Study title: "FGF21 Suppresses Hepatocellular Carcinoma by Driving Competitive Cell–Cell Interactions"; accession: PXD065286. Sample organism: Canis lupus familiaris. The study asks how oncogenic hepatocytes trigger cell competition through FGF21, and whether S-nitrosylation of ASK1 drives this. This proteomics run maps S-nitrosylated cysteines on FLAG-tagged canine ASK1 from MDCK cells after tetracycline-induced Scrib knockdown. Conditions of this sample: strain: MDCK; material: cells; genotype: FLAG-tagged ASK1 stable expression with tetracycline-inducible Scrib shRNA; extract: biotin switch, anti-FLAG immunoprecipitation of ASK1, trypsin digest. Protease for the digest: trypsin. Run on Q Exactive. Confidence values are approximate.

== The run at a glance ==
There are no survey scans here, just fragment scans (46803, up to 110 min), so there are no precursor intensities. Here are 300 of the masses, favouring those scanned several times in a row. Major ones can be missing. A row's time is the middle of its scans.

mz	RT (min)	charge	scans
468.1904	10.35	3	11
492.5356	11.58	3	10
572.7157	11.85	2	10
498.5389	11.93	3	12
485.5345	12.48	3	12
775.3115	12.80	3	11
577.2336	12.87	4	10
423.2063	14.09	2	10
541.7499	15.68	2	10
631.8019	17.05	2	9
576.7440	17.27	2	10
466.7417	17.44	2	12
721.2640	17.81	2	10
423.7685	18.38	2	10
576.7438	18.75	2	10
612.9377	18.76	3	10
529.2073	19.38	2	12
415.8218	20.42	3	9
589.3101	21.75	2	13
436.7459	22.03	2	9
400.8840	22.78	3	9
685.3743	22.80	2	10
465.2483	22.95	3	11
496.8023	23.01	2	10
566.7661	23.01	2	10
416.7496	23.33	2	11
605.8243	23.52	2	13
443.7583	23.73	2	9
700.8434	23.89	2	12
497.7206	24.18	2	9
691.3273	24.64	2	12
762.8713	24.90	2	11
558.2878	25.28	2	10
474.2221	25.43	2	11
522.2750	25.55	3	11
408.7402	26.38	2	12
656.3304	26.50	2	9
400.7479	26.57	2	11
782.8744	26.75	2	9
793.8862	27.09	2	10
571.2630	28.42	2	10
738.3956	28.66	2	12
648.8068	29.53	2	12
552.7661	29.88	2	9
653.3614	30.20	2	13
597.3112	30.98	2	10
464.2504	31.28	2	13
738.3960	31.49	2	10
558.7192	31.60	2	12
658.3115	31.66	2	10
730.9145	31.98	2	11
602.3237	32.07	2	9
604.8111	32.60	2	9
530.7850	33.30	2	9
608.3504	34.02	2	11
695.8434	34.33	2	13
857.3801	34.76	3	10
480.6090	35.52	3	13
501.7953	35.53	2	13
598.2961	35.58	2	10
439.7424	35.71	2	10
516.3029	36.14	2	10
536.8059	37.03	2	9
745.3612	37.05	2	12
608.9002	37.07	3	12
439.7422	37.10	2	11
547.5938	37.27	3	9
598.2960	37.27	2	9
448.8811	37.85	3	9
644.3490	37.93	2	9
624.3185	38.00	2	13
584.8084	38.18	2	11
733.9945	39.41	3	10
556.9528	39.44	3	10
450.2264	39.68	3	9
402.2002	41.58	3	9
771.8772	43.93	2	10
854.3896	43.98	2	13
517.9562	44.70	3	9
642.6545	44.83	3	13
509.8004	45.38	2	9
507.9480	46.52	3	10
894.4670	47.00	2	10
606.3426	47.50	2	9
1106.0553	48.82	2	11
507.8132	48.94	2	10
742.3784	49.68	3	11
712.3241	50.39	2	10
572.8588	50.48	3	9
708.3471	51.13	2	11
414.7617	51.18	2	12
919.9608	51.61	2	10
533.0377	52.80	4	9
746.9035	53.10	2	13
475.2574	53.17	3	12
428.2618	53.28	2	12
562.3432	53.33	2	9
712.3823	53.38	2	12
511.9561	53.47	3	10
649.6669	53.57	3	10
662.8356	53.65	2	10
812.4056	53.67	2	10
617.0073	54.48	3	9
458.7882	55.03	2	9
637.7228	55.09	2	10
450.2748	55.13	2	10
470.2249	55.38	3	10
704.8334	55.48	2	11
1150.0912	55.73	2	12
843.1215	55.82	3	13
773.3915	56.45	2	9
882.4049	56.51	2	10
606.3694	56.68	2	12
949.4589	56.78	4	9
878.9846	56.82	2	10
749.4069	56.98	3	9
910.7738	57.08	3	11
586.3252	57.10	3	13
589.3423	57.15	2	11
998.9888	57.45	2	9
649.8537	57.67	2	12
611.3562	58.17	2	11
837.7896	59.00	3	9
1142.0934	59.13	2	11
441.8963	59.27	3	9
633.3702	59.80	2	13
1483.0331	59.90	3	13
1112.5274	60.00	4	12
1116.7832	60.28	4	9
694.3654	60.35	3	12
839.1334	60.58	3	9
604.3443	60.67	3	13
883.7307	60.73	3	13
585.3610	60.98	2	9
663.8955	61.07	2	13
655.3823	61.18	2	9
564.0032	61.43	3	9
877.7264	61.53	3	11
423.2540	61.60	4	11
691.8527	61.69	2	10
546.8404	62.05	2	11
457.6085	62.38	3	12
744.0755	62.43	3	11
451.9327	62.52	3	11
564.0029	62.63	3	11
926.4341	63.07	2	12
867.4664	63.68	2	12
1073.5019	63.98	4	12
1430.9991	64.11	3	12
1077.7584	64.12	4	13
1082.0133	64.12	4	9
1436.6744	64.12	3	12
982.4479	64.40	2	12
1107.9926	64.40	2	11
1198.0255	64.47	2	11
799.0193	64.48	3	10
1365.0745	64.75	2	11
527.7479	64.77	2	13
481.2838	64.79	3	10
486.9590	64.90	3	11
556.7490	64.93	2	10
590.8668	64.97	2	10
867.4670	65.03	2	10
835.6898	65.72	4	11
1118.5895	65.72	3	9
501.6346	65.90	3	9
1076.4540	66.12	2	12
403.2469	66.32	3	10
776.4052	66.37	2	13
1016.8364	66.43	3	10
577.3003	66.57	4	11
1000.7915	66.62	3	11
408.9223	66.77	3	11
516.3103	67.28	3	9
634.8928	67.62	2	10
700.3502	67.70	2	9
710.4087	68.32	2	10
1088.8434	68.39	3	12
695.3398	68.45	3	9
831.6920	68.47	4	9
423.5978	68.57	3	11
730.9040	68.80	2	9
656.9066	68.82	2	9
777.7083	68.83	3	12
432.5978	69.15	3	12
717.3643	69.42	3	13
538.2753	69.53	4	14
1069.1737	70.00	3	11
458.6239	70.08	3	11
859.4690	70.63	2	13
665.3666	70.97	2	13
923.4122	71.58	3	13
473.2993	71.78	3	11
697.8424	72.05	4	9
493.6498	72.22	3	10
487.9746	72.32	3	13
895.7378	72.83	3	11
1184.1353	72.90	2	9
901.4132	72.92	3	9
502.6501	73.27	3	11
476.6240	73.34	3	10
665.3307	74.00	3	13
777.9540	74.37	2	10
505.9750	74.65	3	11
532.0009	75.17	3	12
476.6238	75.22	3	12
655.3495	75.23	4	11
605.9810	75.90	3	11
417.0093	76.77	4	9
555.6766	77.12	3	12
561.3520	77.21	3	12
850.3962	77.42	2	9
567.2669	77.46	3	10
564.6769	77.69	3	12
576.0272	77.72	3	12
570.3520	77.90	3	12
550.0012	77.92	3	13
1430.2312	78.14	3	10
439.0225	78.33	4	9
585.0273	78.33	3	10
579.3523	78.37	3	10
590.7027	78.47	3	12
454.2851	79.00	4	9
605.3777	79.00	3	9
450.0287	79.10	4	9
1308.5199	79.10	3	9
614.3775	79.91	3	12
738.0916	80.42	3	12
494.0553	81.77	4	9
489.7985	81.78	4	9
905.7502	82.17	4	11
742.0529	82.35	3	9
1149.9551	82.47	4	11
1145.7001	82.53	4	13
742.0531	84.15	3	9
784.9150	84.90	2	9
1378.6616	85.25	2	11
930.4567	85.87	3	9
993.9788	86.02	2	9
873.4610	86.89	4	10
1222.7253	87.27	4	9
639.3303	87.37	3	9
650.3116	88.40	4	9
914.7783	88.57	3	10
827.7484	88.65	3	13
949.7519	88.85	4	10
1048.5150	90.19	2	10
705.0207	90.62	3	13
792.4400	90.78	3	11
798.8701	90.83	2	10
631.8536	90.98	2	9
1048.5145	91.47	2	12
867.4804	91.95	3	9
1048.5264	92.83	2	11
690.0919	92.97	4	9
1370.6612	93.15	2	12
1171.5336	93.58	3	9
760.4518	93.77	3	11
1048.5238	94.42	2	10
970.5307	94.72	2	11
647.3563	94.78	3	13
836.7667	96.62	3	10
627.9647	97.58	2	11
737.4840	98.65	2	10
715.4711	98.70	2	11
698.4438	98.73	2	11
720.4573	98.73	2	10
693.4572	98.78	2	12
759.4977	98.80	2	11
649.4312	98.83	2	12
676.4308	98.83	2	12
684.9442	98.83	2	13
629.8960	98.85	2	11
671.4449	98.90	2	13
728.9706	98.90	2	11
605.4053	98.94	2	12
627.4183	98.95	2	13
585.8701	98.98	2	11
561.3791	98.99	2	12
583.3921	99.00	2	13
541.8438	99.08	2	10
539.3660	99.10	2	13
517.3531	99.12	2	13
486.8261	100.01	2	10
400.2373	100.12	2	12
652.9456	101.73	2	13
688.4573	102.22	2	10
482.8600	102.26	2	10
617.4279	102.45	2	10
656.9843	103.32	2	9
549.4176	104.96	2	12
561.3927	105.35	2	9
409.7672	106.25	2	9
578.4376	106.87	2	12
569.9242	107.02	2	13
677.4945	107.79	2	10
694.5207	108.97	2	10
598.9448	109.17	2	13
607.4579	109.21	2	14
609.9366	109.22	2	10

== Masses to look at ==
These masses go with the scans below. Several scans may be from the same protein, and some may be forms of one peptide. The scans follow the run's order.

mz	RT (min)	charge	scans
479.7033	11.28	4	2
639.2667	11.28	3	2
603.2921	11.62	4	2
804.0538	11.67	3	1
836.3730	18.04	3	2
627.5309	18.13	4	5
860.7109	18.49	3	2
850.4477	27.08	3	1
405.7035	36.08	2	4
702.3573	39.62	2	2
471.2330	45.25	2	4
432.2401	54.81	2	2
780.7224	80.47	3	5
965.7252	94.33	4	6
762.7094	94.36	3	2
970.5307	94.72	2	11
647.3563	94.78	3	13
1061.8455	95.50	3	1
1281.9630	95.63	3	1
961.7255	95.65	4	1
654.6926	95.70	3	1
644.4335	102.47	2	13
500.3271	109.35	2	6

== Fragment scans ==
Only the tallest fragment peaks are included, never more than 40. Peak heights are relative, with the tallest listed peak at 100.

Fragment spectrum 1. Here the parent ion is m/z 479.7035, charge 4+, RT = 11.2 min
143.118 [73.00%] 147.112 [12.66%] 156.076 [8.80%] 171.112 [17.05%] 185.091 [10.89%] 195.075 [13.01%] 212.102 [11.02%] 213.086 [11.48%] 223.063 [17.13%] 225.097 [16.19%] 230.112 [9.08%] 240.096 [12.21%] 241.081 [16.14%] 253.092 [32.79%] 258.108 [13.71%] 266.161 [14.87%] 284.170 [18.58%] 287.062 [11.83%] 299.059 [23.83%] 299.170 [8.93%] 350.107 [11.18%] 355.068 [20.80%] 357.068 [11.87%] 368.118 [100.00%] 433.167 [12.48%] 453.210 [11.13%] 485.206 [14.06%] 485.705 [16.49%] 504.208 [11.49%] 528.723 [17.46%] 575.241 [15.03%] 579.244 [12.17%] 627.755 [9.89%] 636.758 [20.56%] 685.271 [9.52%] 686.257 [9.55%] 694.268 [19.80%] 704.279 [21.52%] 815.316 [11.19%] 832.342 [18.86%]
Best candidate: AVQETDDTSHQEAAC[+45.9877]HK (prob. 0.90)
Source protein: Alpha-1-antiproteinase (SERPINA1, P34955, Bos taurus), a common contaminant
Interpreted peaks:
  143.118 a2
  147.112 y1
  171.112 b2
  225.097 internal SH
  230.112 internal QE-28
  240.096 internal QE-18
  258.108 internal QE
  266.161 y2-18
  284.170 y2
  287.062 internal C[+45.9877]H
  299.170 b3
  433.167 y3
  485.206 y8^2+
  485.705 y8^2+ iso1
  504.208 y4
  528.723 y9^2+
  575.241 y5
  579.244 y10^2+
  627.755 y11-18^2+
  636.758 y11^2+
  685.271 y12-18^2+
  694.268 y12^2+
  704.279 y6
  815.316 y7-17
  832.342 y7

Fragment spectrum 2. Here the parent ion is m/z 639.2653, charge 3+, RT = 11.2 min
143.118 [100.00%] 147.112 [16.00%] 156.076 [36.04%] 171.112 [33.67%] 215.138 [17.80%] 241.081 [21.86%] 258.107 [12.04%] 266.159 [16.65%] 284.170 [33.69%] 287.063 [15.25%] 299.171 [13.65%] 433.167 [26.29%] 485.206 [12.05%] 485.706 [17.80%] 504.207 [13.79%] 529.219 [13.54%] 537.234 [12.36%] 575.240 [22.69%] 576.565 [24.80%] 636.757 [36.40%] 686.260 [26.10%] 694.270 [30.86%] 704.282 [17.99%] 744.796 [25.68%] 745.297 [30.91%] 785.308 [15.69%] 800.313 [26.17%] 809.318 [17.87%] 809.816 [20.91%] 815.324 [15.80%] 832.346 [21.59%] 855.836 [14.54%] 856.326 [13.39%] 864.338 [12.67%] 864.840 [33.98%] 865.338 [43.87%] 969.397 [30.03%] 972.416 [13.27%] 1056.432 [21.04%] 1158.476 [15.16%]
The same neutral mass as scan 1, at another charge and at about the same time. Shared peaks include that scan's y3, y4, y5, y6, y7, y8^2+, y11^2+ and y12^2+.
Best candidate: AVQETDDTSHQEAAC[+45.9877]HK (prob. 0.90)
Source protein: Alpha-1-antiproteinase (SERPINA1, P34955, Bos taurus), a common contaminant
Interpreted peaks:
  143.118 a2
  147.112 y1
  171.112 b2
  258.107 internal QE
  266.159 y2-18
  284.170 y2
  287.063 internal C[+45.9877]H
  299.171 b3
  433.167 y3
  485.206 y8^2+
  504.207 y4
  575.240 y5
  636.757 y11^2+
  694.270 y12^2+
  704.282 y6
  744.796 y13^2+
  745.297 y13^2+ iso1
  800.313 y14-18^2+
  809.318 y14^2+
  809.816 y14^2+ iso1
  815.324 y7-17
  832.346 y7
  864.338 y15-18^2+
  864.840 y15-17^2+
  865.338 y15-17^2+ iso1
  969.397 y8
  1056.432 y9

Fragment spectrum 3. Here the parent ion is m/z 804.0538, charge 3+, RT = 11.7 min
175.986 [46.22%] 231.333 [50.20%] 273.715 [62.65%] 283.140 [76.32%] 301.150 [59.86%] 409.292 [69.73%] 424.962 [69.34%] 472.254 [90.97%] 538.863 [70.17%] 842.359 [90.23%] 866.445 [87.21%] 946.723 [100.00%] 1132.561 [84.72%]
Best candidate: ATQVGEKPPKDESANQEEPEAR (prob. 0.60); alternatively other (prob. 0.40)
Source protein: a variant or close relative of Vasodilator-stimulated phosphoprotein (VASP, P50551), if the peptide is right
Interpreted peaks:
  283.140 b3-18
  301.150 b3
  472.254 y4

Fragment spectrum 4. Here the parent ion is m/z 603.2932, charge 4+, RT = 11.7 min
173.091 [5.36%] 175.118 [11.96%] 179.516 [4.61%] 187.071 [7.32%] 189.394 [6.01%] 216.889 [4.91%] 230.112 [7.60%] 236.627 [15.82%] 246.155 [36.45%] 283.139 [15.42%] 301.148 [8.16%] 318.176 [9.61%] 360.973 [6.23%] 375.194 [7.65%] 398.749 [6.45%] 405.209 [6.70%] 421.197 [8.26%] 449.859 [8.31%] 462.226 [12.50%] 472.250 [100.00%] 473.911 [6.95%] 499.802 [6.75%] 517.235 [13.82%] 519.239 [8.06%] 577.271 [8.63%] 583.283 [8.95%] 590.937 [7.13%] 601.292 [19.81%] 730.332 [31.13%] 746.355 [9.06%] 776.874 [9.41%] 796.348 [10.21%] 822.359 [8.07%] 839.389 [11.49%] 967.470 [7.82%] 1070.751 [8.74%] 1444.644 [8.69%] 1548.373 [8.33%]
Best candidate: ATQVGEKPPKDESANQEEPEAR (prob. 0.90)
Source protein: a variant or close relative of Vasodilator-stimulated phosphoprotein (VASP, P50551)
Interpreted peaks:
  173.091 b2
  175.118 y1
  187.071 internal GE
  230.112 internal TQ
  236.627 y4^2+
  246.155 y2
  283.139 b3-18
  301.148 b3
  375.194 y3
  472.250 y4
  583.283 y5-18
  601.292 y5
  730.332 y6
  776.874 b15^2+

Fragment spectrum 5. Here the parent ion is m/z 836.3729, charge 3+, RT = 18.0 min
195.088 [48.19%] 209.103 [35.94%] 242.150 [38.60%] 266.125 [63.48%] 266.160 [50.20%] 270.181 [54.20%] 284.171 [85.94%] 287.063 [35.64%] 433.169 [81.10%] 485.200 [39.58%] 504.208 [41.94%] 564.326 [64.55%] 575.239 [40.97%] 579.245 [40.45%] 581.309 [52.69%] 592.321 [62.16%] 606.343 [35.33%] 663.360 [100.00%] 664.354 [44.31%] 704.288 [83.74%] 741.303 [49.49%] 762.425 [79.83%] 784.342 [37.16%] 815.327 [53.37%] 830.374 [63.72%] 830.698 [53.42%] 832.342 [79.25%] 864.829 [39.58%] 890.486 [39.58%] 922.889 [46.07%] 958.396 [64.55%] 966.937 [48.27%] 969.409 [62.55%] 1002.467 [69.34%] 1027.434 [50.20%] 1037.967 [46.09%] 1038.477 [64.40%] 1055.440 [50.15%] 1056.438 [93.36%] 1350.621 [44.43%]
Relative to scan 1, the neutral mass is about 591.31 Da heavier. Recurring here: scan 1's y2, y3, y4, y5, y6, y7, y8^2+ and y10^2+. Shifted by that mass: scan 1's b2 to 762.425 (b8 here), b3 to 890.486 (b9 here).
Best candidate: GVLQGHAVQETDDTSHQEAAC[+45.9877]HK (prob. 0.90)
Source protein: Alpha-1-antiproteinase (SERPINA1, P34955, Bos taurus), a common contaminant
Interpreted peaks:
  195.088 internal GH
  209.103 internal HA
  242.150 internal LQ
  266.125 internal HQ
  266.160 y2-18
  270.181 b3
  284.171 y2
  287.063 internal C[+45.9877]H
  433.169 y3
  485.200 y8^2+
  504.208 y4
  564.326 a6
  575.239 y5
  579.245 y10^2+
  592.321 b6
  663.360 b7
  704.288 y6
  762.425 b8
  784.342 y21^3+
  815.327 y7-17
  830.374 prec-18^3+
  830.698 prec-17^3+
  832.342 y7
  864.829 y15-17^2+
  890.486 b9
  922.889 y16^2+
  958.396 y17^2+
  966.937 b18^2+
  969.409 y8
  1002.467 b19^2+
  1037.967 b20^2+
  1038.477 b20^2+ iso1
  1055.440 y19^2+
  1056.438 y9
  1350.621 b13

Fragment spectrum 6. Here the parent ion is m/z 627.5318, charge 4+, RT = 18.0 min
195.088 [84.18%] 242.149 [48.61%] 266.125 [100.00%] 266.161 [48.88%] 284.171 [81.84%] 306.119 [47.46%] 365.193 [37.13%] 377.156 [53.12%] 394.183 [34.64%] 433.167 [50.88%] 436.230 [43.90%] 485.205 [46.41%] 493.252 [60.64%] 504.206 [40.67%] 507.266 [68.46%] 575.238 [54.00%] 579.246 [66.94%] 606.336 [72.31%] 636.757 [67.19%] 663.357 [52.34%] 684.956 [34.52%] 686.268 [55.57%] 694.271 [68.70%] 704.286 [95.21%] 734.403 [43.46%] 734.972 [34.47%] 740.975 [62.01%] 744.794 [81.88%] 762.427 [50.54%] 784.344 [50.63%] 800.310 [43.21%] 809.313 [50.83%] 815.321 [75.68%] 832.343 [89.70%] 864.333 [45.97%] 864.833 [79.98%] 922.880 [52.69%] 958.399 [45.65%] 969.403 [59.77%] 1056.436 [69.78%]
The same neutral mass as scan 5, at another charge and at about the same time. The peaks in common include scan 5's y7, y8, y8^2+, y9, y10^2+, y16^2+, y17^2+ and y21^3+.
Best candidate: GVLQGHAVQETDDTSHQEAAC[+45.9877]HK (prob. 0.90)
Source protein: Alpha-1-antiproteinase (SERPINA1, P34955, Bos taurus), a common contaminant
Interpreted peaks:
  195.088 internal GH
  242.149 internal LQ
  266.125 internal HQ
  266.161 y2-18
  284.171 y2
  365.193 internal GHAV
  394.183 internal QGHA
  433.167 y3
  436.230 internal LQGH
  485.205 y8^2+
  504.206 y4
  575.238 y5
  579.246 y10^2+
  636.757 y11^2+
  663.357 b7
  684.956 y18^3+
  694.271 y12^2+
  704.286 y6
  744.794 y13^2+
  762.427 b8
  784.344 y21^3+
  800.310 y14-18^2+
  809.313 y14^2+
  815.321 y7-17
  832.343 y7
  864.333 y15-18^2+
  864.833 y15-17^2+
  922.880 y16^2+
  958.399 y17^2+
  969.403 y8
  1056.436 y9

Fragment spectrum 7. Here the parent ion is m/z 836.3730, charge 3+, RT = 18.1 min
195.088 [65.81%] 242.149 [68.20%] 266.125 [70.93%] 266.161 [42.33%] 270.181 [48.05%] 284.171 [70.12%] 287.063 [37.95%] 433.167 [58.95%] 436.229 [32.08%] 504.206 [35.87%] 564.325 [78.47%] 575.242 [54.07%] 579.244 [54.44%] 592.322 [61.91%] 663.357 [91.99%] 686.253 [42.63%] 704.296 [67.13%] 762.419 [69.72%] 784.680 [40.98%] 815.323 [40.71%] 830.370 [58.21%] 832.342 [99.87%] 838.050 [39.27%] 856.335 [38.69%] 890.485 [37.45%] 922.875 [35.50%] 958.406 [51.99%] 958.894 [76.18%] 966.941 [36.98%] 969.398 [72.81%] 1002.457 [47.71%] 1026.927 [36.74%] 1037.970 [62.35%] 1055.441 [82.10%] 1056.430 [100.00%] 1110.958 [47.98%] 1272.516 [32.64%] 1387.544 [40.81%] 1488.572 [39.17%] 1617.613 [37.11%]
Same precursor as scan 5 and at about the same time. Shared peaks include that scan's y6, y7, y8, y9, y10^2+, y16^2+, y17^2+ and y19^2+.
Best candidate: GVLQGHAVQETDDTSHQEAAC[+45.9877]HK (prob. 0.90)
Source protein: Alpha-1-antiproteinase (SERPINA1, P34955, Bos taurus), a common contaminant
Interpreted peaks:
  195.088 internal GH
  242.149 internal LQ
  266.125 internal HQ
  266.161 y2-18
  270.181 b3
  284.171 y2
  287.063 internal C[+45.9877]H
  433.167 y3
  436.229 internal LQGH
  504.206 y4
  564.325 a6
  575.242 y5
  579.244 y10^2+
  592.322 b6
  663.357 b7
  704.296 y6
  762.419 b8
  815.323 y7-17
  830.370 prec-18^3+
  832.342 y7
  890.485 b9
  922.875 y16^2+
  958.406 y17^2+
  966.941 b18^2+
  969.398 y8
  1002.457 b19^2+
  1026.927 y18^2+
  1037.970 b20^2+
  1055.441 y19^2+
  1056.430 y9
  1110.958 y20-17^2+
  1272.516 y11
  1387.544 y12
  1488.572 y13
  1617.613 y14

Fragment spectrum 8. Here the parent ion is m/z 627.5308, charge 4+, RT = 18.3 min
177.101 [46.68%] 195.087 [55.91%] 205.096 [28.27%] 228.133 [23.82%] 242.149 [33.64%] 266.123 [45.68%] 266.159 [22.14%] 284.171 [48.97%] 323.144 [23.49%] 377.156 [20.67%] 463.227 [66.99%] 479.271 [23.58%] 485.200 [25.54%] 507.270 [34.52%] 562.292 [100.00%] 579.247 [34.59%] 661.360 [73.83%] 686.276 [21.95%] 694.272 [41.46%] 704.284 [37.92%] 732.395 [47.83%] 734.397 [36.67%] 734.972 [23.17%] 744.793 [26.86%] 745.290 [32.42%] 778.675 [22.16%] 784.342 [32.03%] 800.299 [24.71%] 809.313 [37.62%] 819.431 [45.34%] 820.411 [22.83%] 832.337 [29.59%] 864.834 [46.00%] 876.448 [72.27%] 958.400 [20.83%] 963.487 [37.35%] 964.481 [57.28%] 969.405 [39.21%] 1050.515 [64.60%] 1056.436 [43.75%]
The same neutral mass as scan 5, in a different charge state and at about the same time. The peaks in common include scan 5's y6, y7, y8, y8^2+, y9, y10^2+, y17^2+ and y21^3+.
Best candidate: GVLQGHAVQETDDTSHQEAAC[+45.9877]HK (prob. 0.90)
Source protein: Alpha-1-antiproteinase (SERPINA1, P34955, Bos taurus), a common contaminant
Interpreted peaks:
  266.123 internal GHA
  266.159 y2-18
  284.171 y2
  323.144 internal QGH
  485.200 y8^2+
  579.247 y10^2+
  686.276 y6-18
  694.272 y12^2+
  704.284 y6
  744.793 y13^2+
  745.290 y13^2+ iso1
  784.342 y21^3+
  800.299 y14-18^2+
  809.313 y14^2+
  832.337 y7
  864.834 y15-17^2+
  958.400 y17^2+
  969.405 y8
  1056.436 y9

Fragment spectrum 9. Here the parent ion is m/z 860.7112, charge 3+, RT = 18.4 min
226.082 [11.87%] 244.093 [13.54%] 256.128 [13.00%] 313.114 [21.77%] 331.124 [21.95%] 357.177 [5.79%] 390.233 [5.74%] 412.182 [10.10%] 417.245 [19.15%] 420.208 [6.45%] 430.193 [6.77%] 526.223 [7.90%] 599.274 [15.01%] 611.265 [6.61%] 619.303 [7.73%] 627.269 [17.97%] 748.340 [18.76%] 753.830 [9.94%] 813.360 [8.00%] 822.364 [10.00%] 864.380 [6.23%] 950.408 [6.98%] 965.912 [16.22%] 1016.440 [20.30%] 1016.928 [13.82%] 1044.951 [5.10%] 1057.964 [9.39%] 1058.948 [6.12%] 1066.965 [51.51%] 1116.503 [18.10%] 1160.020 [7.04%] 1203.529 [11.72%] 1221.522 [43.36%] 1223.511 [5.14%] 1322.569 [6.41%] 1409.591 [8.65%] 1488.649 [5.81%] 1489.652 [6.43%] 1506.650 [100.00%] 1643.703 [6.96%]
Best candidate: SSSSVTTSEAHPSTPSSSDESDLER (prob. 0.99)
Source protein: Vasodilator-stimulated phosphoprotein (VASP, P50551)
Interpreted peaks:
  244.093 b3-18
  331.124 b4-18
  417.245 y3
  430.193 b5-18
  611.265 y11^2+
  619.303 y5
  748.340 y6
  753.830 y14^2+
  813.360 y15-18^2+
  822.364 y15^2+
  950.408 y8
  965.912 y18^2+
  1016.440 y19^2+
  1057.964 y20-18^2+
  1066.965 y20^2+
  1116.503 y21^2+
  1160.020 y22^2+
  1221.522 y11
  1322.569 y12
  1409.591 y13
  1488.649 y14-18
  1489.652 y14-18 iso1
  1506.650 y14
  1643.703 y15

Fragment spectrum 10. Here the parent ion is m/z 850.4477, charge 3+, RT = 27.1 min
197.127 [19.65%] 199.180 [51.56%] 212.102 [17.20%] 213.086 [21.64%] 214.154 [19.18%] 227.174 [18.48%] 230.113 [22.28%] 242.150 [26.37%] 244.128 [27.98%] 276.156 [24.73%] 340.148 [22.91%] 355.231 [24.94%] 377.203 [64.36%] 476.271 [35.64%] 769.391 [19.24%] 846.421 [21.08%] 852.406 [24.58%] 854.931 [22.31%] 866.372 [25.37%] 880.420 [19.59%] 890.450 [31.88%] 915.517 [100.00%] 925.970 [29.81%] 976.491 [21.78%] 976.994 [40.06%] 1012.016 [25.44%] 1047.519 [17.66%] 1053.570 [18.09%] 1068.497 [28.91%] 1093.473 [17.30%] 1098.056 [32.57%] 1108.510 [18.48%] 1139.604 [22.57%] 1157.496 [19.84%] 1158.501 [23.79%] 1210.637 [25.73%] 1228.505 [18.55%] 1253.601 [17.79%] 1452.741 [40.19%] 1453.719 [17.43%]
Best candidate: LLQTAATAAQQGGQASHPTAAVVTEK (prob. 0.99)
Source protein: Signal transducer and activator of transcription (STAT3, A0A8C0QMC6)
Interpreted peaks:
  199.180 a2
  212.102 internal QT-18
  214.154 internal LQ-28
  227.174 b2
  230.113 internal QT
  242.150 internal LQ
  244.128 internal TAA
  276.156 y2
  355.231 b3
  377.203 y3
  476.271 y4
  846.421 y17-17^2+
  854.931 y17^2+
  890.450 y18^2+
  915.517 y9
  925.970 y19^2+
  976.491 y20^2+
  976.994 y20^2+ iso1
  1012.016 y21^2+
  1047.519 y22^2+
  1098.056 y23^2+
  1139.604 y11
  1210.637 y12
  1452.741 y15

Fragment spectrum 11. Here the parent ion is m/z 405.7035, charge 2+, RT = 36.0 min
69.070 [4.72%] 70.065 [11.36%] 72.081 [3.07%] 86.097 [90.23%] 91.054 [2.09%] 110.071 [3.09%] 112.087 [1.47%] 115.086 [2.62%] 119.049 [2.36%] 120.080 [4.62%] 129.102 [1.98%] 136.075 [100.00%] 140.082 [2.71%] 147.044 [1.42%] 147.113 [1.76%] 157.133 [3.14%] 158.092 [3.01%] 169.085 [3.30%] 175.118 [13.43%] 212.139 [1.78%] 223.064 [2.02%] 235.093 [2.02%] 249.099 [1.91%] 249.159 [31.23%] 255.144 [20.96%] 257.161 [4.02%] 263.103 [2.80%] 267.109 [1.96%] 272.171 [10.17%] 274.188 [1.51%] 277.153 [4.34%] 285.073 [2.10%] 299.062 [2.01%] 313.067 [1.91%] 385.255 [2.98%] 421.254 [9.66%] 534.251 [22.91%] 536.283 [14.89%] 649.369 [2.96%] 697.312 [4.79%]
Best candidate: LYNGSEK (prob. 0.75); alternatively other (prob. 0.25)
Source protein: Oxysterol-binding protein (OSBPL8, A0A8I3RUS5), if the peptide is right
Interpreted peaks:
  86.097 immonium L/I
  129.102 y1-18
  136.075 immonium Y
  147.113 y1
  249.159 a2
  277.153 b2
  534.251 y5
  697.312 y6

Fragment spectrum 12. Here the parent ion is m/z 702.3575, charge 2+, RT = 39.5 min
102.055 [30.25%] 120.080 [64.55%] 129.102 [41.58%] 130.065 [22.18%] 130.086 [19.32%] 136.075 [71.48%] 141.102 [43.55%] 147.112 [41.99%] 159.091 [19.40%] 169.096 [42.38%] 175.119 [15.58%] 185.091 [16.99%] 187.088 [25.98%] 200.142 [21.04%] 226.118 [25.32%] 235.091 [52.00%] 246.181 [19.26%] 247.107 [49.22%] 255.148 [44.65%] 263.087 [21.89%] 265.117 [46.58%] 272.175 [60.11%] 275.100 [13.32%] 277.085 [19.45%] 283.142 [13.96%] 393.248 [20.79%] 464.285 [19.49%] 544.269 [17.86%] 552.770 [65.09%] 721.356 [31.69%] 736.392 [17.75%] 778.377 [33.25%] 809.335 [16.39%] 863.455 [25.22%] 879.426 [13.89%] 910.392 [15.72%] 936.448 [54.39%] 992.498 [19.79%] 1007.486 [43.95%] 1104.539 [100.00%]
Best candidate: WLPAGTGPQSFSR (prob. 0.99)
Source protein: Vasodilator-stimulated phosphoprotein (VASP, P50551)
Interpreted peaks:
  120.080 immonium F
  159.091 immonium W
  175.119 y1
  226.118 internal PAG
  272.175 a2
  552.770 y11^2+
  721.356 y6
  778.377 y7
  879.426 y8
  936.448 y9
  1007.486 y10
  1104.539 y11

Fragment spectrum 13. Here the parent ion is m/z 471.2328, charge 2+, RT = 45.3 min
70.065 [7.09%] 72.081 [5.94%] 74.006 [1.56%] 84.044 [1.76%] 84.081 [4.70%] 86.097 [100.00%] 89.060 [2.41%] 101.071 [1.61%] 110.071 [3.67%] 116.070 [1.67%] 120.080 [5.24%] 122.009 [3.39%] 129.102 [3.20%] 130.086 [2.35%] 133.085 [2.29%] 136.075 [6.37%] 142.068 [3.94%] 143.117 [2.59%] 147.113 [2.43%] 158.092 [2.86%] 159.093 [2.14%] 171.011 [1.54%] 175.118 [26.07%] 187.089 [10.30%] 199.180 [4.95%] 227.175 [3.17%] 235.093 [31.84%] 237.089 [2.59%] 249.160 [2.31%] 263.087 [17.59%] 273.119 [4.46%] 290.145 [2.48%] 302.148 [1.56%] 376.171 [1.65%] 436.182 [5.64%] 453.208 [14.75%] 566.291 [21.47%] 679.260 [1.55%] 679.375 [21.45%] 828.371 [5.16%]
Best candidate: LC[+45.9877]ILYDR (prob. 0.90)
Source protein: Alpha-1-antiproteinase (SERPINA1, P34955, Bos taurus), a common contaminant
Interpreted peaks:
  86.097 immonium L/I
  136.075 immonium Y
  158.092 y1-17
  175.118 y1
  199.180 internal IL-28
  227.175 internal IL
  235.093 a2
  263.087 b2
  273.119 y2-17
  290.145 y2
  376.171 b3
  436.182 y3-17
  453.208 y3
  566.291 y4
  679.375 y5
  828.371 y6

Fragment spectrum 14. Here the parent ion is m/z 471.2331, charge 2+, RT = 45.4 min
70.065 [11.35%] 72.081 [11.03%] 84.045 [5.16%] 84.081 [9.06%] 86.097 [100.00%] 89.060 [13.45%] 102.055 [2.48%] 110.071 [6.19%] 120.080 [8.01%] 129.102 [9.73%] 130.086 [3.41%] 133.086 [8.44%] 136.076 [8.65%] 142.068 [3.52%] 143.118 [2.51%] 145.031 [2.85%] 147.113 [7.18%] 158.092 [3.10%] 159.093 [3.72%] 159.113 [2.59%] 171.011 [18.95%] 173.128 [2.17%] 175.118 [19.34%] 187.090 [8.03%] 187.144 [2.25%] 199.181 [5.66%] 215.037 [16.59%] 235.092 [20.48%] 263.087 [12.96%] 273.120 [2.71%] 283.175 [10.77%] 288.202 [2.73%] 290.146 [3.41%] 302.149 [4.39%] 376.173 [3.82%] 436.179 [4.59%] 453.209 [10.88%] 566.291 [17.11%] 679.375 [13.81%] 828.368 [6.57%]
Same precursor as scan 13 and at about the same time. Recurring here: that scan's b2, b3, y1, y2, y3, y4, y5 and y6.
Best candidate: LC[+45.9877]ILYDR (prob. 0.90)
Source protein: Alpha-1-antiproteinase (SERPINA1, P34955, Bos taurus), a common contaminant
Interpreted peaks:
  86.097 immonium L/I
  136.076 immonium Y
  158.092 y1-17
  175.118 y1
  235.092 a2
  263.087 b2
  273.120 y2-17
  290.146 y2
  376.173 b3
  436.179 y3-17
  453.209 y3
  566.291 y4
  679.375 y5
  828.368 y6

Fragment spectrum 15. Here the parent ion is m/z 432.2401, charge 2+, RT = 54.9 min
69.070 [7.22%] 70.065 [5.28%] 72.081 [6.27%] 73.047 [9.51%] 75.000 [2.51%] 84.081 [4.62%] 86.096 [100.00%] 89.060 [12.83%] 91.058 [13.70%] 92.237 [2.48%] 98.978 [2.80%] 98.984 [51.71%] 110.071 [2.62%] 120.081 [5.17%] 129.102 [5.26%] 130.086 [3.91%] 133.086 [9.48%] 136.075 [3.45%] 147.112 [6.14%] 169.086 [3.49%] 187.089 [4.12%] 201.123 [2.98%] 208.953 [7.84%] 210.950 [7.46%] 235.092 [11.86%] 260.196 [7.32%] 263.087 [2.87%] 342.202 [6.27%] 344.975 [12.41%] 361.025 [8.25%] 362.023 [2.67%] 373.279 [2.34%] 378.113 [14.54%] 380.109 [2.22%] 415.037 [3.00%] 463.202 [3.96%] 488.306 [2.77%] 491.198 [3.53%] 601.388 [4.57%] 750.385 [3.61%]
Best candidate: IC[+45.9877]LDILK (prob. 0.70); alternatively LC[+45.9877]LDILK (prob. 0.20)
Mass alone cannot separate the I and L versions.
Source protein: Ubiquitin conjugating enzyme E2 N (LOC119877539, A0A8C0T0F8)
Interpreted peaks under the best match:
  84.081 immonium K-17
  86.096 immonium L/I
  129.102 y1-18
  130.086 y1-17
  147.112 y1
  235.092 a2
  260.196 y2
  263.087 b2
  342.202 internal LDI
  373.279 y3
  378.113 internal C[+45.9877]LD
  463.202 a4
  488.306 y4
  491.198 b4
  601.388 y5
  750.385 y6

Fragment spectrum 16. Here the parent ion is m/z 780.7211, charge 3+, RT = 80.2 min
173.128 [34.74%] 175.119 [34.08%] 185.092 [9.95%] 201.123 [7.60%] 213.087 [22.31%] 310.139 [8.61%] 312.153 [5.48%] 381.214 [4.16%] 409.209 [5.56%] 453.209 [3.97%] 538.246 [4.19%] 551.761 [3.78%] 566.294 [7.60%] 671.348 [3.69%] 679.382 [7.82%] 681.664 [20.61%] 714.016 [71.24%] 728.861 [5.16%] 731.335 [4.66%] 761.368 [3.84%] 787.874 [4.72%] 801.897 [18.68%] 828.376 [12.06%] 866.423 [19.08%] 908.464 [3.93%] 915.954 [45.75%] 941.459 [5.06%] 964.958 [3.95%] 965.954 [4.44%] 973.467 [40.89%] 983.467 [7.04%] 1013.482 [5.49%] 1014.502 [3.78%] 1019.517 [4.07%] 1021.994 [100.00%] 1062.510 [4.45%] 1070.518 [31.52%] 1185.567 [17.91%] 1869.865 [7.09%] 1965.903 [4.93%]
Compared with scan 14, the neutral mass is about 1398.69 Da heavier. Recurring here: scan 14's y1, y3, y4, y5 and y6.
Best candidate: SLPPDVEFNRPFLC[+45.9877]ILYDR (prob. 0.90)
Source protein: Alpha-1-antiproteinase (SERPINA1, P34955, Bos taurus), a common contaminant
Interpreted peaks:
  173.128 a2
  175.119 y1
  185.092 internal PD-28
  201.123 b2
  213.087 internal PD
  310.139 internal PPD
  312.153 internal PDV
  409.209 internal PPDV
  453.209 y3
  538.246 internal PPDVE
  566.294 y4
  671.348 y10^2+
  679.382 y5
  681.664 y16^3+
  714.016 y17^3+
  801.897 y12^2+
  828.376 y6
  866.423 y13^2+
  915.954 y14^2+
  941.459 y7
  964.958 y15-17^2+
  973.467 y15^2+
  1013.482 y16-17^2+
  1021.994 y16^2+
  1070.518 y17^2+
  1185.567 y9

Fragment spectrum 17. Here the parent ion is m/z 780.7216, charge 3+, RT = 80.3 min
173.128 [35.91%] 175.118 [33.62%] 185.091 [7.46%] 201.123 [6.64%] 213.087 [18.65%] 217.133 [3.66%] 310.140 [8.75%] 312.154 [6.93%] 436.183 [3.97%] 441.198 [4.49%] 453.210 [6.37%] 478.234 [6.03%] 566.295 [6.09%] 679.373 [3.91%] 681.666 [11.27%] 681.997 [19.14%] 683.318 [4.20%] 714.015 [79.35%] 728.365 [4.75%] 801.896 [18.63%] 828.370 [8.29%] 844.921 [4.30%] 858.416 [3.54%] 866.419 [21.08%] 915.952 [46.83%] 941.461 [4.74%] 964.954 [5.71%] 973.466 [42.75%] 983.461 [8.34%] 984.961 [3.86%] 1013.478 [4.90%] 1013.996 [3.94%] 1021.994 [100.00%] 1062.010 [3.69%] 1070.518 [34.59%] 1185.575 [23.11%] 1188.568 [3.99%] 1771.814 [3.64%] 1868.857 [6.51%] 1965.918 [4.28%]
The same precursor as scan 16 and at about the same time. Shared peaks include that scan's y12^2+, y13^2+, y14^2+, y15^2+, y16^2+, y16^3+, y17^2+ and y17^3+.
Best candidate: SLPPDVEFNRPFLC[+45.9877]ILYDR (prob. 0.90)
Source protein: Alpha-1-antiproteinase (SERPINA1, P34955, Bos taurus), a common contaminant
Interpreted peaks:
  173.128 a2
  175.118 y1
  185.091 internal PD-28
  201.123 b2
  213.087 internal PD
  310.140 internal PPD
  312.154 internal PDV
  436.183 y3-17
  441.198 internal PDVE
  453.210 y3
  566.295 y4
  679.373 y5
  681.666 y16^3+
  681.997 y16^3+ iso1
  714.015 y17^3+
  728.365 y11^2+
  801.896 y12^2+
  828.370 y6
  866.419 y13^2+
  915.952 y14^2+
  941.461 y7
  964.954 y15-17^2+
  973.466 y15^2+
  1013.478 y16-17^2+
  1021.994 y16^2+
  1062.010 y17-17^2+
  1070.518 y17^2+
  1185.575 y9

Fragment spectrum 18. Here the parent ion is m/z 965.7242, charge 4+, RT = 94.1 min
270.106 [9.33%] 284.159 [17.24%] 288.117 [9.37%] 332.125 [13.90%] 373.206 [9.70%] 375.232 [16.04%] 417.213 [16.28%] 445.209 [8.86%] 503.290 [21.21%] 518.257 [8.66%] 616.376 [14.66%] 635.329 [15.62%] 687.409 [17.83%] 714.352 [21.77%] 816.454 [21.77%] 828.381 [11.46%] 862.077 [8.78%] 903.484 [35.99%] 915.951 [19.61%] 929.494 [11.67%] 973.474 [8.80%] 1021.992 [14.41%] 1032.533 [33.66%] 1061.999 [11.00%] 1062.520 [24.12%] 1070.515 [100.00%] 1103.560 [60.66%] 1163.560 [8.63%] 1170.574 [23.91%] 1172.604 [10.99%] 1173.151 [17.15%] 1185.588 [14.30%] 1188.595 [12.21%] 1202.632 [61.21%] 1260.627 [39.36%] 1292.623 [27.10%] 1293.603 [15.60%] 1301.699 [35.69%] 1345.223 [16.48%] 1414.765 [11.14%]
Against scan 17, this peptide measures about 1519.72 Da heavier. The peaks in common include that scan's y6, y9, y14^2+, y15^2+, y16^2+ and y17^2+.
Best candidate: GTEAVGSTFLEAIPM[+15.9949]SLPPDVEFNRPFLC[+45.9877]ILYDR (prob. 0.90)
Source protein: Alpha-1-antiproteinase (SERPINA1, P34955, Bos taurus), a common contaminant
Interpreted peaks:
  270.106 b3-18
  288.117 b3
  332.125 internal PM[+15.9949]S
  445.209 internal IPM[+15.9949]S
  828.381 y6
  862.077 y21^3+
  915.951 y14^2+
  973.474 y15^2+
  1021.992 y16^2+
  1061.999 y17-17^2+
  1070.515 y17^2+
  1163.560 b12
  1170.574 y19^2+
  1185.588 y9
  1260.627 y21-64^2+
  1292.623 y21^2+

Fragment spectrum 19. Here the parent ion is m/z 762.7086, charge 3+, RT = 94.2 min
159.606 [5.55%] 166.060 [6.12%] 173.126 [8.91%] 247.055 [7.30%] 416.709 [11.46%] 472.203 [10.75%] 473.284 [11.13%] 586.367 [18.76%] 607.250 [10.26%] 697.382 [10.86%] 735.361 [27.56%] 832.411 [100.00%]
Best candidate: GMYGIENEVFLSLPC[+45.9877]ILNAR at M+1 (prob. 0.60); alternatively other (prob. 0.40)
Source protein: L-lactate dehydrogenase (LDHB, A0A8C0Z6I0), if the peptide is right
Interpreted peaks:
  247.055 internal PC[+45.9877]
  416.709 y7^2+
  472.203 internal ENEV
  473.284 y4
  586.367 y5
  735.361 y6
  832.411 y7

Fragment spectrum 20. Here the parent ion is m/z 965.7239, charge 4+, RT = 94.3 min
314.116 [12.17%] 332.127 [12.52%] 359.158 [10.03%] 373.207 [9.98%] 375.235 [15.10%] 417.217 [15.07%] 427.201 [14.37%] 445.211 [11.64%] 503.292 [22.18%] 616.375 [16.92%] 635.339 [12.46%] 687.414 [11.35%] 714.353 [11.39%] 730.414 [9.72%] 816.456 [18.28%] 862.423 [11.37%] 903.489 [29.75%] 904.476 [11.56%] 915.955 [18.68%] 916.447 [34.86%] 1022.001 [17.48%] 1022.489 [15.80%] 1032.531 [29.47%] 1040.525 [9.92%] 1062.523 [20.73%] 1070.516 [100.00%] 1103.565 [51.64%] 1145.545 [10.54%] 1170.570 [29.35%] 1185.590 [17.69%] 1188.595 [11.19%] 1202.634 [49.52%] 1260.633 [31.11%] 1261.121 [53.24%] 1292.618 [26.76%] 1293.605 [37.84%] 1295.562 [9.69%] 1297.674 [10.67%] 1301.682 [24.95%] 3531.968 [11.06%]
The same precursor as scan 18 and at about the same time. Shared peaks include that scan's y9, y14^2+, y16^2+, y17^2+, y19^2+ and y21^2+.
Best candidate: GTEAVGSTFLEAIPM[+15.9949]SLPPDVEFNRPFLC[+45.9877]ILYDR (prob. 0.60); alternatively other (prob. 0.40)
Source protein: Alpha-1-antiproteinase (SERPINA1, P34955, Bos taurus), a common contaminant, if the peptide is right
Interpreted peaks:
  314.116 internal PM[+15.9949]S-18
  332.127 internal PM[+15.9949]S
  359.158 b4
  445.211 internal IPM[+15.9949]S
  915.955 y14^2+
  1022.001 y16^2+
  1070.516 y17^2+
  1145.545 b12-18
  1170.570 y19^2+
  1185.590 y9
  1292.618 y21^2+

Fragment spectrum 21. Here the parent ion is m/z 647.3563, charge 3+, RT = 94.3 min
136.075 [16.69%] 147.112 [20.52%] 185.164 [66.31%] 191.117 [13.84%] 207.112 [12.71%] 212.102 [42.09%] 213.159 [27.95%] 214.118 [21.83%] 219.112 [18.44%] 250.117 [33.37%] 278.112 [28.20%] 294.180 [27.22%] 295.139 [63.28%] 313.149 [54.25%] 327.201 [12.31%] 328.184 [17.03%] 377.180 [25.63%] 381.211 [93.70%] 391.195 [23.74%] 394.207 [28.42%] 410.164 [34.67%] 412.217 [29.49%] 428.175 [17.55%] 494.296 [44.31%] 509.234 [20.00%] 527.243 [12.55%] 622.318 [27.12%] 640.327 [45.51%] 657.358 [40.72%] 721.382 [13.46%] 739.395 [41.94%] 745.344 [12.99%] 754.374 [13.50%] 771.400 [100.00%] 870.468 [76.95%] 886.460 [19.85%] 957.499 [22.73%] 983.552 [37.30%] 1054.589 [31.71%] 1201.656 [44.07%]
Best candidate: VLDPNTVFALVNYISFK (prob. 0.99)
Source protein: Alpha-1-antiproteinase (SERPINA1, P34955, Bos taurus), a common contaminant
Interpreted peaks:
  136.075 immonium Y
  147.112 y1
  185.164 a2
  191.117 internal FA-28
  212.102 internal PN
  213.159 b2
  214.118 internal VN
  219.112 internal FA
  250.117 internal NY-28
  278.112 internal NY
  294.180 y2
  295.139 internal PNT-18
  313.149 internal PNT
  327.201 internal LVN
  328.184 b3
  377.180 internal VNY
  381.211 y3
  391.195 internal NYI
  412.217 internal PNTV
  428.175 internal DPNT
  494.296 y4
  622.318 b6-18
  640.327 b6
  657.358 y5
  721.382 b7-18
  739.395 b7
  754.374 y6-17
  771.400 y6
  870.468 y7
  886.460 b8
  957.499 b9
  983.552 y8
  1054.589 y9
  1201.656 y10

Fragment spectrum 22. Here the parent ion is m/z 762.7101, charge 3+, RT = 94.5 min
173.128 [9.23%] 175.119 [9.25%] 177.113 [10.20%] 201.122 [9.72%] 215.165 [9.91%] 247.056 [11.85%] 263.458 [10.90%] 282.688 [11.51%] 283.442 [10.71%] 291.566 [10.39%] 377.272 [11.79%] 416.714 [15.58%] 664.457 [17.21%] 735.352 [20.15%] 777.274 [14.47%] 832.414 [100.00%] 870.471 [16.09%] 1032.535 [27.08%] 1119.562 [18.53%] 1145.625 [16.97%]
Best candidate: GMYGIENEVFLSLPC[+45.9877]ILNAR at M+1 (prob. 0.90)
Source protein: L-lactate dehydrogenase (LDHB, A0A8C0Z6I0)
Interpreted peaks:
  173.128 internal LS-28
  175.119 y1
  201.122 internal LS
  247.056 internal PC[+45.9877]
  416.714 y7^2+
  735.352 y6
  832.414 y7
  1032.535 y9
  1145.625 y10

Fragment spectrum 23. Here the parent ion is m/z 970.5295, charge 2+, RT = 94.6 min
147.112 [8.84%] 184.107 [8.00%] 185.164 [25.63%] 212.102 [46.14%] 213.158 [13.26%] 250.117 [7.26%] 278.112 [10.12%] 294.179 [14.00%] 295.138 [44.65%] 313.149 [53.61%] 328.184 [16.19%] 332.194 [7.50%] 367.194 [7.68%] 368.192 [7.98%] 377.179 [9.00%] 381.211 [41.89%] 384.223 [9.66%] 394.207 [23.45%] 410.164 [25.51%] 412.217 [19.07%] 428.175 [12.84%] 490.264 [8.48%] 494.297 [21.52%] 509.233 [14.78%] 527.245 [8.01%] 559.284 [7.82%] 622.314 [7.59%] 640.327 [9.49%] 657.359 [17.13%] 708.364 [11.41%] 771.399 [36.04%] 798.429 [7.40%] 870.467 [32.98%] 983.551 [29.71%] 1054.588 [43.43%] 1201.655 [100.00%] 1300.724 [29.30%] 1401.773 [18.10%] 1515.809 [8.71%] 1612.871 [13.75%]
Same neutral mass as scan 21, in a different charge state and at about the same time. Shared peaks include that scan's y3, y4, y5, y6, y7, y8, y9 and y10.
Best candidate: VLDPNTVFALVNYISFK (prob. 0.99)
Source protein: Alpha-1-antiproteinase (SERPINA1, P34955, Bos taurus), a common contaminant
Interpreted peaks:
  147.112 y1
  184.107 internal PN-28
  185.164 a2
  212.102 internal PN
  213.158 b2
  250.117 internal NY-28
  278.112 internal NY
  294.179 y2
  295.138 internal PNT-18
  313.149 internal PNT
  328.184 b3
  332.194 internal FAL
  377.179 internal VNY
  381.211 y3
  412.217 internal PNTV
  428.175 internal DPNT
  490.264 internal LVNY
  494.297 y4
  559.284 internal PNTVF
  622.314 b6-18
  640.327 b6
  657.359 y5
  771.399 y6
  798.429 y14-17^2+
  870.467 y7
  983.551 y8
  1054.588 y9
  1201.655 y10
  1300.724 y11
  1401.773 y12
  1515.809 y13
  1612.871 y14

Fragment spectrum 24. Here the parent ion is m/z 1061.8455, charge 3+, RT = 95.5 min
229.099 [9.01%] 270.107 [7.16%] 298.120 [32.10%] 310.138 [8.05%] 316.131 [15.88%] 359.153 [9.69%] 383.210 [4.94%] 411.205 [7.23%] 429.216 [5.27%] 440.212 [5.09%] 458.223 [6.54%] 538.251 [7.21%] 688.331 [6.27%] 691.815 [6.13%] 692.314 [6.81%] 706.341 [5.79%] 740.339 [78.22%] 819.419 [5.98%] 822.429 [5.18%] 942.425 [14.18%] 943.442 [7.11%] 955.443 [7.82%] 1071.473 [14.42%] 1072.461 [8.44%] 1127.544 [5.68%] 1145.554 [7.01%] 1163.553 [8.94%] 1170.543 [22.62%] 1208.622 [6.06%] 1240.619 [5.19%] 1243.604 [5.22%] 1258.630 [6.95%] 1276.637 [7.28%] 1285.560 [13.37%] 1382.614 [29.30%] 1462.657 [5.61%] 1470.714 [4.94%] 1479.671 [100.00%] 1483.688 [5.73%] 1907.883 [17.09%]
Best candidate: GTEAVGSTFLEAIPMSLPPDVEFNRPFLC[+45.9877] (prob. 0.90)
Source protein: Alpha-1-antiproteinase (SERPINA1, P34955, Bos taurus), a common contaminant
Interpreted peaks:
  229.099 internal PM
  270.107 b3-18
  298.120 internal PMS-18
  310.138 internal PPD
  316.131 internal PMS
  359.153 b4
  429.216 internal IPMS
  440.212 b5-18
  458.223 b5
  538.251 internal PPDVE
  691.815 y11^2+
  692.314 y11^2+ iso1
  740.339 y12^2+
  942.425 y7
  1071.473 y8
  1145.554 b12-18
  1163.553 b12
  1170.543 y9
  1258.630 b13-18
  1276.637 b13
  1285.560 y10
  1382.614 y11
  1462.657 y12-17
  1479.671 y12
  1907.883 y16

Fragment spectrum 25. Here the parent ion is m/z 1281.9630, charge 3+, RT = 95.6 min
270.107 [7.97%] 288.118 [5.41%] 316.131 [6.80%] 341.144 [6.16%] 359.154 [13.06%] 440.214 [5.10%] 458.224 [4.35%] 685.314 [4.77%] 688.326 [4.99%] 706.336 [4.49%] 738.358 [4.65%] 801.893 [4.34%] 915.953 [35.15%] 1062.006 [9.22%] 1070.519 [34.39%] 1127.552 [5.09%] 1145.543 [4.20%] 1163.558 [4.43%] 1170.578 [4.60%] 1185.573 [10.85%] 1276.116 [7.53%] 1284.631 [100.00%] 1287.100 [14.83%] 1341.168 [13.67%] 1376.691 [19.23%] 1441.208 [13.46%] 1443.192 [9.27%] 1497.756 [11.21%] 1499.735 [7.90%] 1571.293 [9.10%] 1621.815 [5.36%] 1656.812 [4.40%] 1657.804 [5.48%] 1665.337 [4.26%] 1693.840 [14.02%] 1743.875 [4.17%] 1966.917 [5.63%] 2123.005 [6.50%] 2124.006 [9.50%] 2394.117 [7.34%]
Compared with scan 18, this peptide measures about 16.00 Da lighter. The peaks in common include that scan's b3, b12, y9, y14^2+, y17^2+ and y19^2+. Moved by the same mass, divided by the ion's charge: that scan's y21^2+ to 1284.631.
Best candidate: GTEAVGSTFLEAIPMSLPPDVEFNRPFLC[+45.9877]ILYDR (prob. 0.90)
Source protein: Alpha-1-antiproteinase (SERPINA1, P34955, Bos taurus), a common contaminant
Interpreted peaks:
  270.107 b3-18
  288.118 b3
  316.131 internal PMS
  341.144 b4-18
  359.154 b4
  440.214 b5-18
  458.224 b5
  685.314 b8-18
  801.893 y12^2+
  915.953 y14^2+
  1062.006 y17-17^2+
  1070.519 y17^2+
  1145.543 b12-18
  1163.558 b12
  1170.578 y19^2+
  1185.573 y9
  1276.116 y21-17^2+
  1284.631 y21^2+
  1341.168 y22^2+
  1376.691 y23^2+
  1441.208 y24^2+
  1443.192 b27-18^2+
  1497.756 y25^2+
  1499.735 b28-18^2+
  1571.293 y26^2+
  1621.815 y27^2+
  1656.812 y28-17^2+
  1665.337 y28^2+
  1693.840 y29^2+
  2123.005 y17-17
  2124.006 y17-17 iso1

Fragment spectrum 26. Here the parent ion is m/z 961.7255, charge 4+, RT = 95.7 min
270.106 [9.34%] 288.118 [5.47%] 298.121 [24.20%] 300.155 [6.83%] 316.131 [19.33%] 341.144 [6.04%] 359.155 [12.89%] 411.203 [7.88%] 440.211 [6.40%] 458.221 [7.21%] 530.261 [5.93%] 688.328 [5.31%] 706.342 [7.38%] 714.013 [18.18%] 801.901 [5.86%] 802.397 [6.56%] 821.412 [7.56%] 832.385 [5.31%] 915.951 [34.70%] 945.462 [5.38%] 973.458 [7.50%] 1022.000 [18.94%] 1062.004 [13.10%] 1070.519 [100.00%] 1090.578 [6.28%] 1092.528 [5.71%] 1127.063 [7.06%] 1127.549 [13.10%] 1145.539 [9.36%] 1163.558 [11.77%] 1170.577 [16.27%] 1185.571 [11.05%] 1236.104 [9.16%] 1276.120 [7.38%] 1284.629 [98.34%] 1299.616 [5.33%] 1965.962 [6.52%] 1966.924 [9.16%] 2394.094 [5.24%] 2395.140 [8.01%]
Same neutral mass as scan 25, at another charge and at about the same time. The peaks in common include that scan's b5, b12, y9, y12^2+, y14^2+, y17^2+, y19^2+ and y21^2+.
Best candidate: GTEAVGSTFLEAIPMSLPPDVEFNRPFLC[+45.9877]ILYDR (prob. 0.90)
Source protein: Alpha-1-antiproteinase (SERPINA1, P34955, Bos taurus), a common contaminant
Interpreted peaks:
  270.106 b3-18
  288.118 b3
  298.121 internal PMS-18
  300.155 internal EAV
  316.131 internal PMS
  341.144 b4-18
  359.155 b4
  440.211 b5-18
  458.221 b5
  714.013 y17^3+
  801.901 y12^2+
  802.397 y12^2+ iso1
  832.385 b9-18
  915.951 y14^2+
  945.462 b10-18
  973.458 y15^2+
  1022.000 y16^2+
  1062.004 y17-17^2+
  1070.519 y17^2+
  1092.528 b11
  1127.063 y18^2+
  1145.539 b12-18
  1163.558 b12
  1170.577 y19^2+
  1185.571 y9
  1236.104 y20^2+
  1276.120 y21-17^2+
  1284.629 y21^2+

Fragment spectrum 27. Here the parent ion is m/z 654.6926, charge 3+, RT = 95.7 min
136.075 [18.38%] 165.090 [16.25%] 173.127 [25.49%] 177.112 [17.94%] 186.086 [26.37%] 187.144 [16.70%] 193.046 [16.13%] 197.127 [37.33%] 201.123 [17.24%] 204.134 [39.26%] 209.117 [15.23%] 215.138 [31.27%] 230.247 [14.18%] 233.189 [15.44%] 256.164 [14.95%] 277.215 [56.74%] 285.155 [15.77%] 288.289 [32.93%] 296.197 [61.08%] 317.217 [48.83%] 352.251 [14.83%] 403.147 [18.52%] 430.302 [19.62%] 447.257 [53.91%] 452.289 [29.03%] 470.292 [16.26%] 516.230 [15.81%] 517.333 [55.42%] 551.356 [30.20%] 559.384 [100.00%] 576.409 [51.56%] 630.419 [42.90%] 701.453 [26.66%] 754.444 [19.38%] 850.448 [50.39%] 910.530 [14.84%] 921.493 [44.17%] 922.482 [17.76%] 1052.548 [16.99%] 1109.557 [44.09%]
Best candidate: ITVVGVGQVGMAC[+45.9877]AISILGK (prob. 0.90)
Source protein: L-lactate dehydrogenase (LDHB, A0A8C0Z6I0)
Interpreted peaks:
  173.127 internal TV-28
  186.086 internal GQ
  187.144 a2
  197.127 b2-18
  201.123 internal TV
  204.134 y2
  215.138 b2
  256.164 internal VVG
  285.155 internal VGQ
  296.197 b3-18
  317.217 y3
  430.302 y4
  452.289 b5-18
  470.292 b5
  517.333 y5
  551.356 b6-18
  630.419 y6
  701.453 y7
  754.444 b8
  850.448 y8
  910.530 b10
  921.493 y9
  1109.557 y11

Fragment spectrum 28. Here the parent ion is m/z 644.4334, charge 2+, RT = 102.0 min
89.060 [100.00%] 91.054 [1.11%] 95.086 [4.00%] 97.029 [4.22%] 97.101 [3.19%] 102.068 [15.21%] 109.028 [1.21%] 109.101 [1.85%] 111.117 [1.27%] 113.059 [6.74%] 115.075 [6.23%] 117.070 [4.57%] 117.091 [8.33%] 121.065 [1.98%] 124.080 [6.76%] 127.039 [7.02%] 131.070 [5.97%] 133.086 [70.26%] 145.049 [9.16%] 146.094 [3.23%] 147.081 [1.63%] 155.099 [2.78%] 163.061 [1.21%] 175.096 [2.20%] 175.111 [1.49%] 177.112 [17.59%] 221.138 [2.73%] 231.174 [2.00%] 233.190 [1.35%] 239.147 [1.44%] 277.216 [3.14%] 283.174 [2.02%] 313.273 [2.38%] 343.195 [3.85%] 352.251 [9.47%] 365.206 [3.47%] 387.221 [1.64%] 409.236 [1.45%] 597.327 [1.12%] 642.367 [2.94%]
Best candidate: no peptide assigned

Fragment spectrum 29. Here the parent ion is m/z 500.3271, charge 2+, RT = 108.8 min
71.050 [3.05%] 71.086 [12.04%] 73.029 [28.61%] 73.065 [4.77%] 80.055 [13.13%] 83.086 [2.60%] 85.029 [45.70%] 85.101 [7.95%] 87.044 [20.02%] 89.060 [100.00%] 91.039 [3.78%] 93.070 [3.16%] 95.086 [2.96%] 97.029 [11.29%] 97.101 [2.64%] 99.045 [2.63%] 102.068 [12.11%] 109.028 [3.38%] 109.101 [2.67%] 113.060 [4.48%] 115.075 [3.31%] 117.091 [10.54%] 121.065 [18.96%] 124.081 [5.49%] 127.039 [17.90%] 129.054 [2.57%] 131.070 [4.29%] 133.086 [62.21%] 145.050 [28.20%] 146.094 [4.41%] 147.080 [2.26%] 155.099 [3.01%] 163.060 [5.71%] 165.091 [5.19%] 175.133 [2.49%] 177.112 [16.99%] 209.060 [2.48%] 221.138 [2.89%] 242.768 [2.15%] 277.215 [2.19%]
Best candidate: unknown

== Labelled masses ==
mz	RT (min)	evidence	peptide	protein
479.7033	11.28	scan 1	AVQETDDTSHQEAAC[+45.9877]HK	SERPINA1 of Bos taurus, a contaminant
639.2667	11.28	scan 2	AVQETDDTSHQEAAC[+45.9877]HK	SERPINA1 of Bos taurus, a contaminant
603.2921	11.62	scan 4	ATQVGEKPPKDESANQEEPEAR	a variant or close relative of VASP
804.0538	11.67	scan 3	ATQVGEKPPKDESANQEEPEAR (uncertain)	a variant or close relative of VASP, if the peptide is right
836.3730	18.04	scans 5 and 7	GVLQGHAVQETDDTSHQEAAC[+45.9877]HK	SERPINA1 of Bos taurus, a contaminant
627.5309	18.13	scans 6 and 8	GVLQGHAVQETDDTSHQEAAC[+45.9877]HK	SERPINA1 of Bos taurus, a contaminant
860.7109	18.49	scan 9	SSSSVTTSEAHPSTPSSSDESDLER	VASP
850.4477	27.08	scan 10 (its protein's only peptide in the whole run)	LLQTAATAAQQGGQASHPTAAVVTEK	STAT3 (rests on one peptide)
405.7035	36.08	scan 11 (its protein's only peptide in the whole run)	LYNGSEK (uncertain)	OSBPL8, if the peptide is right (rests on one peptide)
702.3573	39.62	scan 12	WLPAGTGPQSFSR	VASP
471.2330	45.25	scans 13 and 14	LC[+45.9877]ILYDR	SERPINA1 of Bos taurus, a contaminant
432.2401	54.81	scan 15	IC[+45.9877]LDILK (I or L uncertain)	Ubiquitin conjugating enzyme E2 N (A0A8C0T0F8)
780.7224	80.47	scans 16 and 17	SLPPDVEFNRPFLC[+45.9877]ILYDR	SERPINA1 of Bos taurus, a contaminant
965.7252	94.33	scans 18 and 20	GTEAVGSTFLEAIPM[+15.9949]SLPPDVEFNRPFLC[+45.9877]ILYDR	SERPINA1 of Bos taurus, a contaminant
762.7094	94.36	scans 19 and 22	GMYGIENEVFLSLPC[+45.9877]ILNAR at M+1	LDHB
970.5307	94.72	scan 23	VLDPNTVFALVNYISFK	SERPINA1 of Bos taurus, a contaminant
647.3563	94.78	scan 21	VLDPNTVFALVNYISFK	SERPINA1 of Bos taurus, a contaminant
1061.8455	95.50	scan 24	GTEAVGSTFLEAIPMSLPPDVEFNRPFLC[+45.9877]	SERPINA1 of Bos taurus, a contaminant
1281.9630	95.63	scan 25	GTEAVGSTFLEAIPMSLPPDVEFNRPFLC[+45.9877]ILYDR	SERPINA1 of Bos taurus, a contaminant
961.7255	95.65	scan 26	GTEAVGSTFLEAIPMSLPPDVEFNRPFLC[+45.9877]ILYDR	SERPINA1 of Bos taurus, a contaminant
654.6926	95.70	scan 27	ITVVGVGQVGMAC[+45.9877]AISILGK	LDHB
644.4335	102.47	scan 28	unassigned	-
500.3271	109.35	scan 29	unassigned	-

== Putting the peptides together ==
- Scans 1, 2, 5, 6, 7, 8, 13, 14, 16, 17, 18, 21, 23, 24, 25 and 26: 7 peptides of Alpha-1-antiproteinase (SERPINA1, P34955, Bos taurus), a common contaminant. These scans cover residues 25-47, 197-213 and 366-399 of its 416 residues. Scan 20 may belong here too.
- Scans 4, 9 and 12: 3 peptides of Vasodilator-stimulated phosphoprotein (VASP, P50551) or of its close relatives. Scan 3 may belong here too.
- Scans 22 and 27: 2 peptides of L-lactate dehydrogenase (LDHB, A0A8C0Z6I0). These scans cover residues 24-43 and 280-299 of its 334 residues. Scan 19 may belong here too.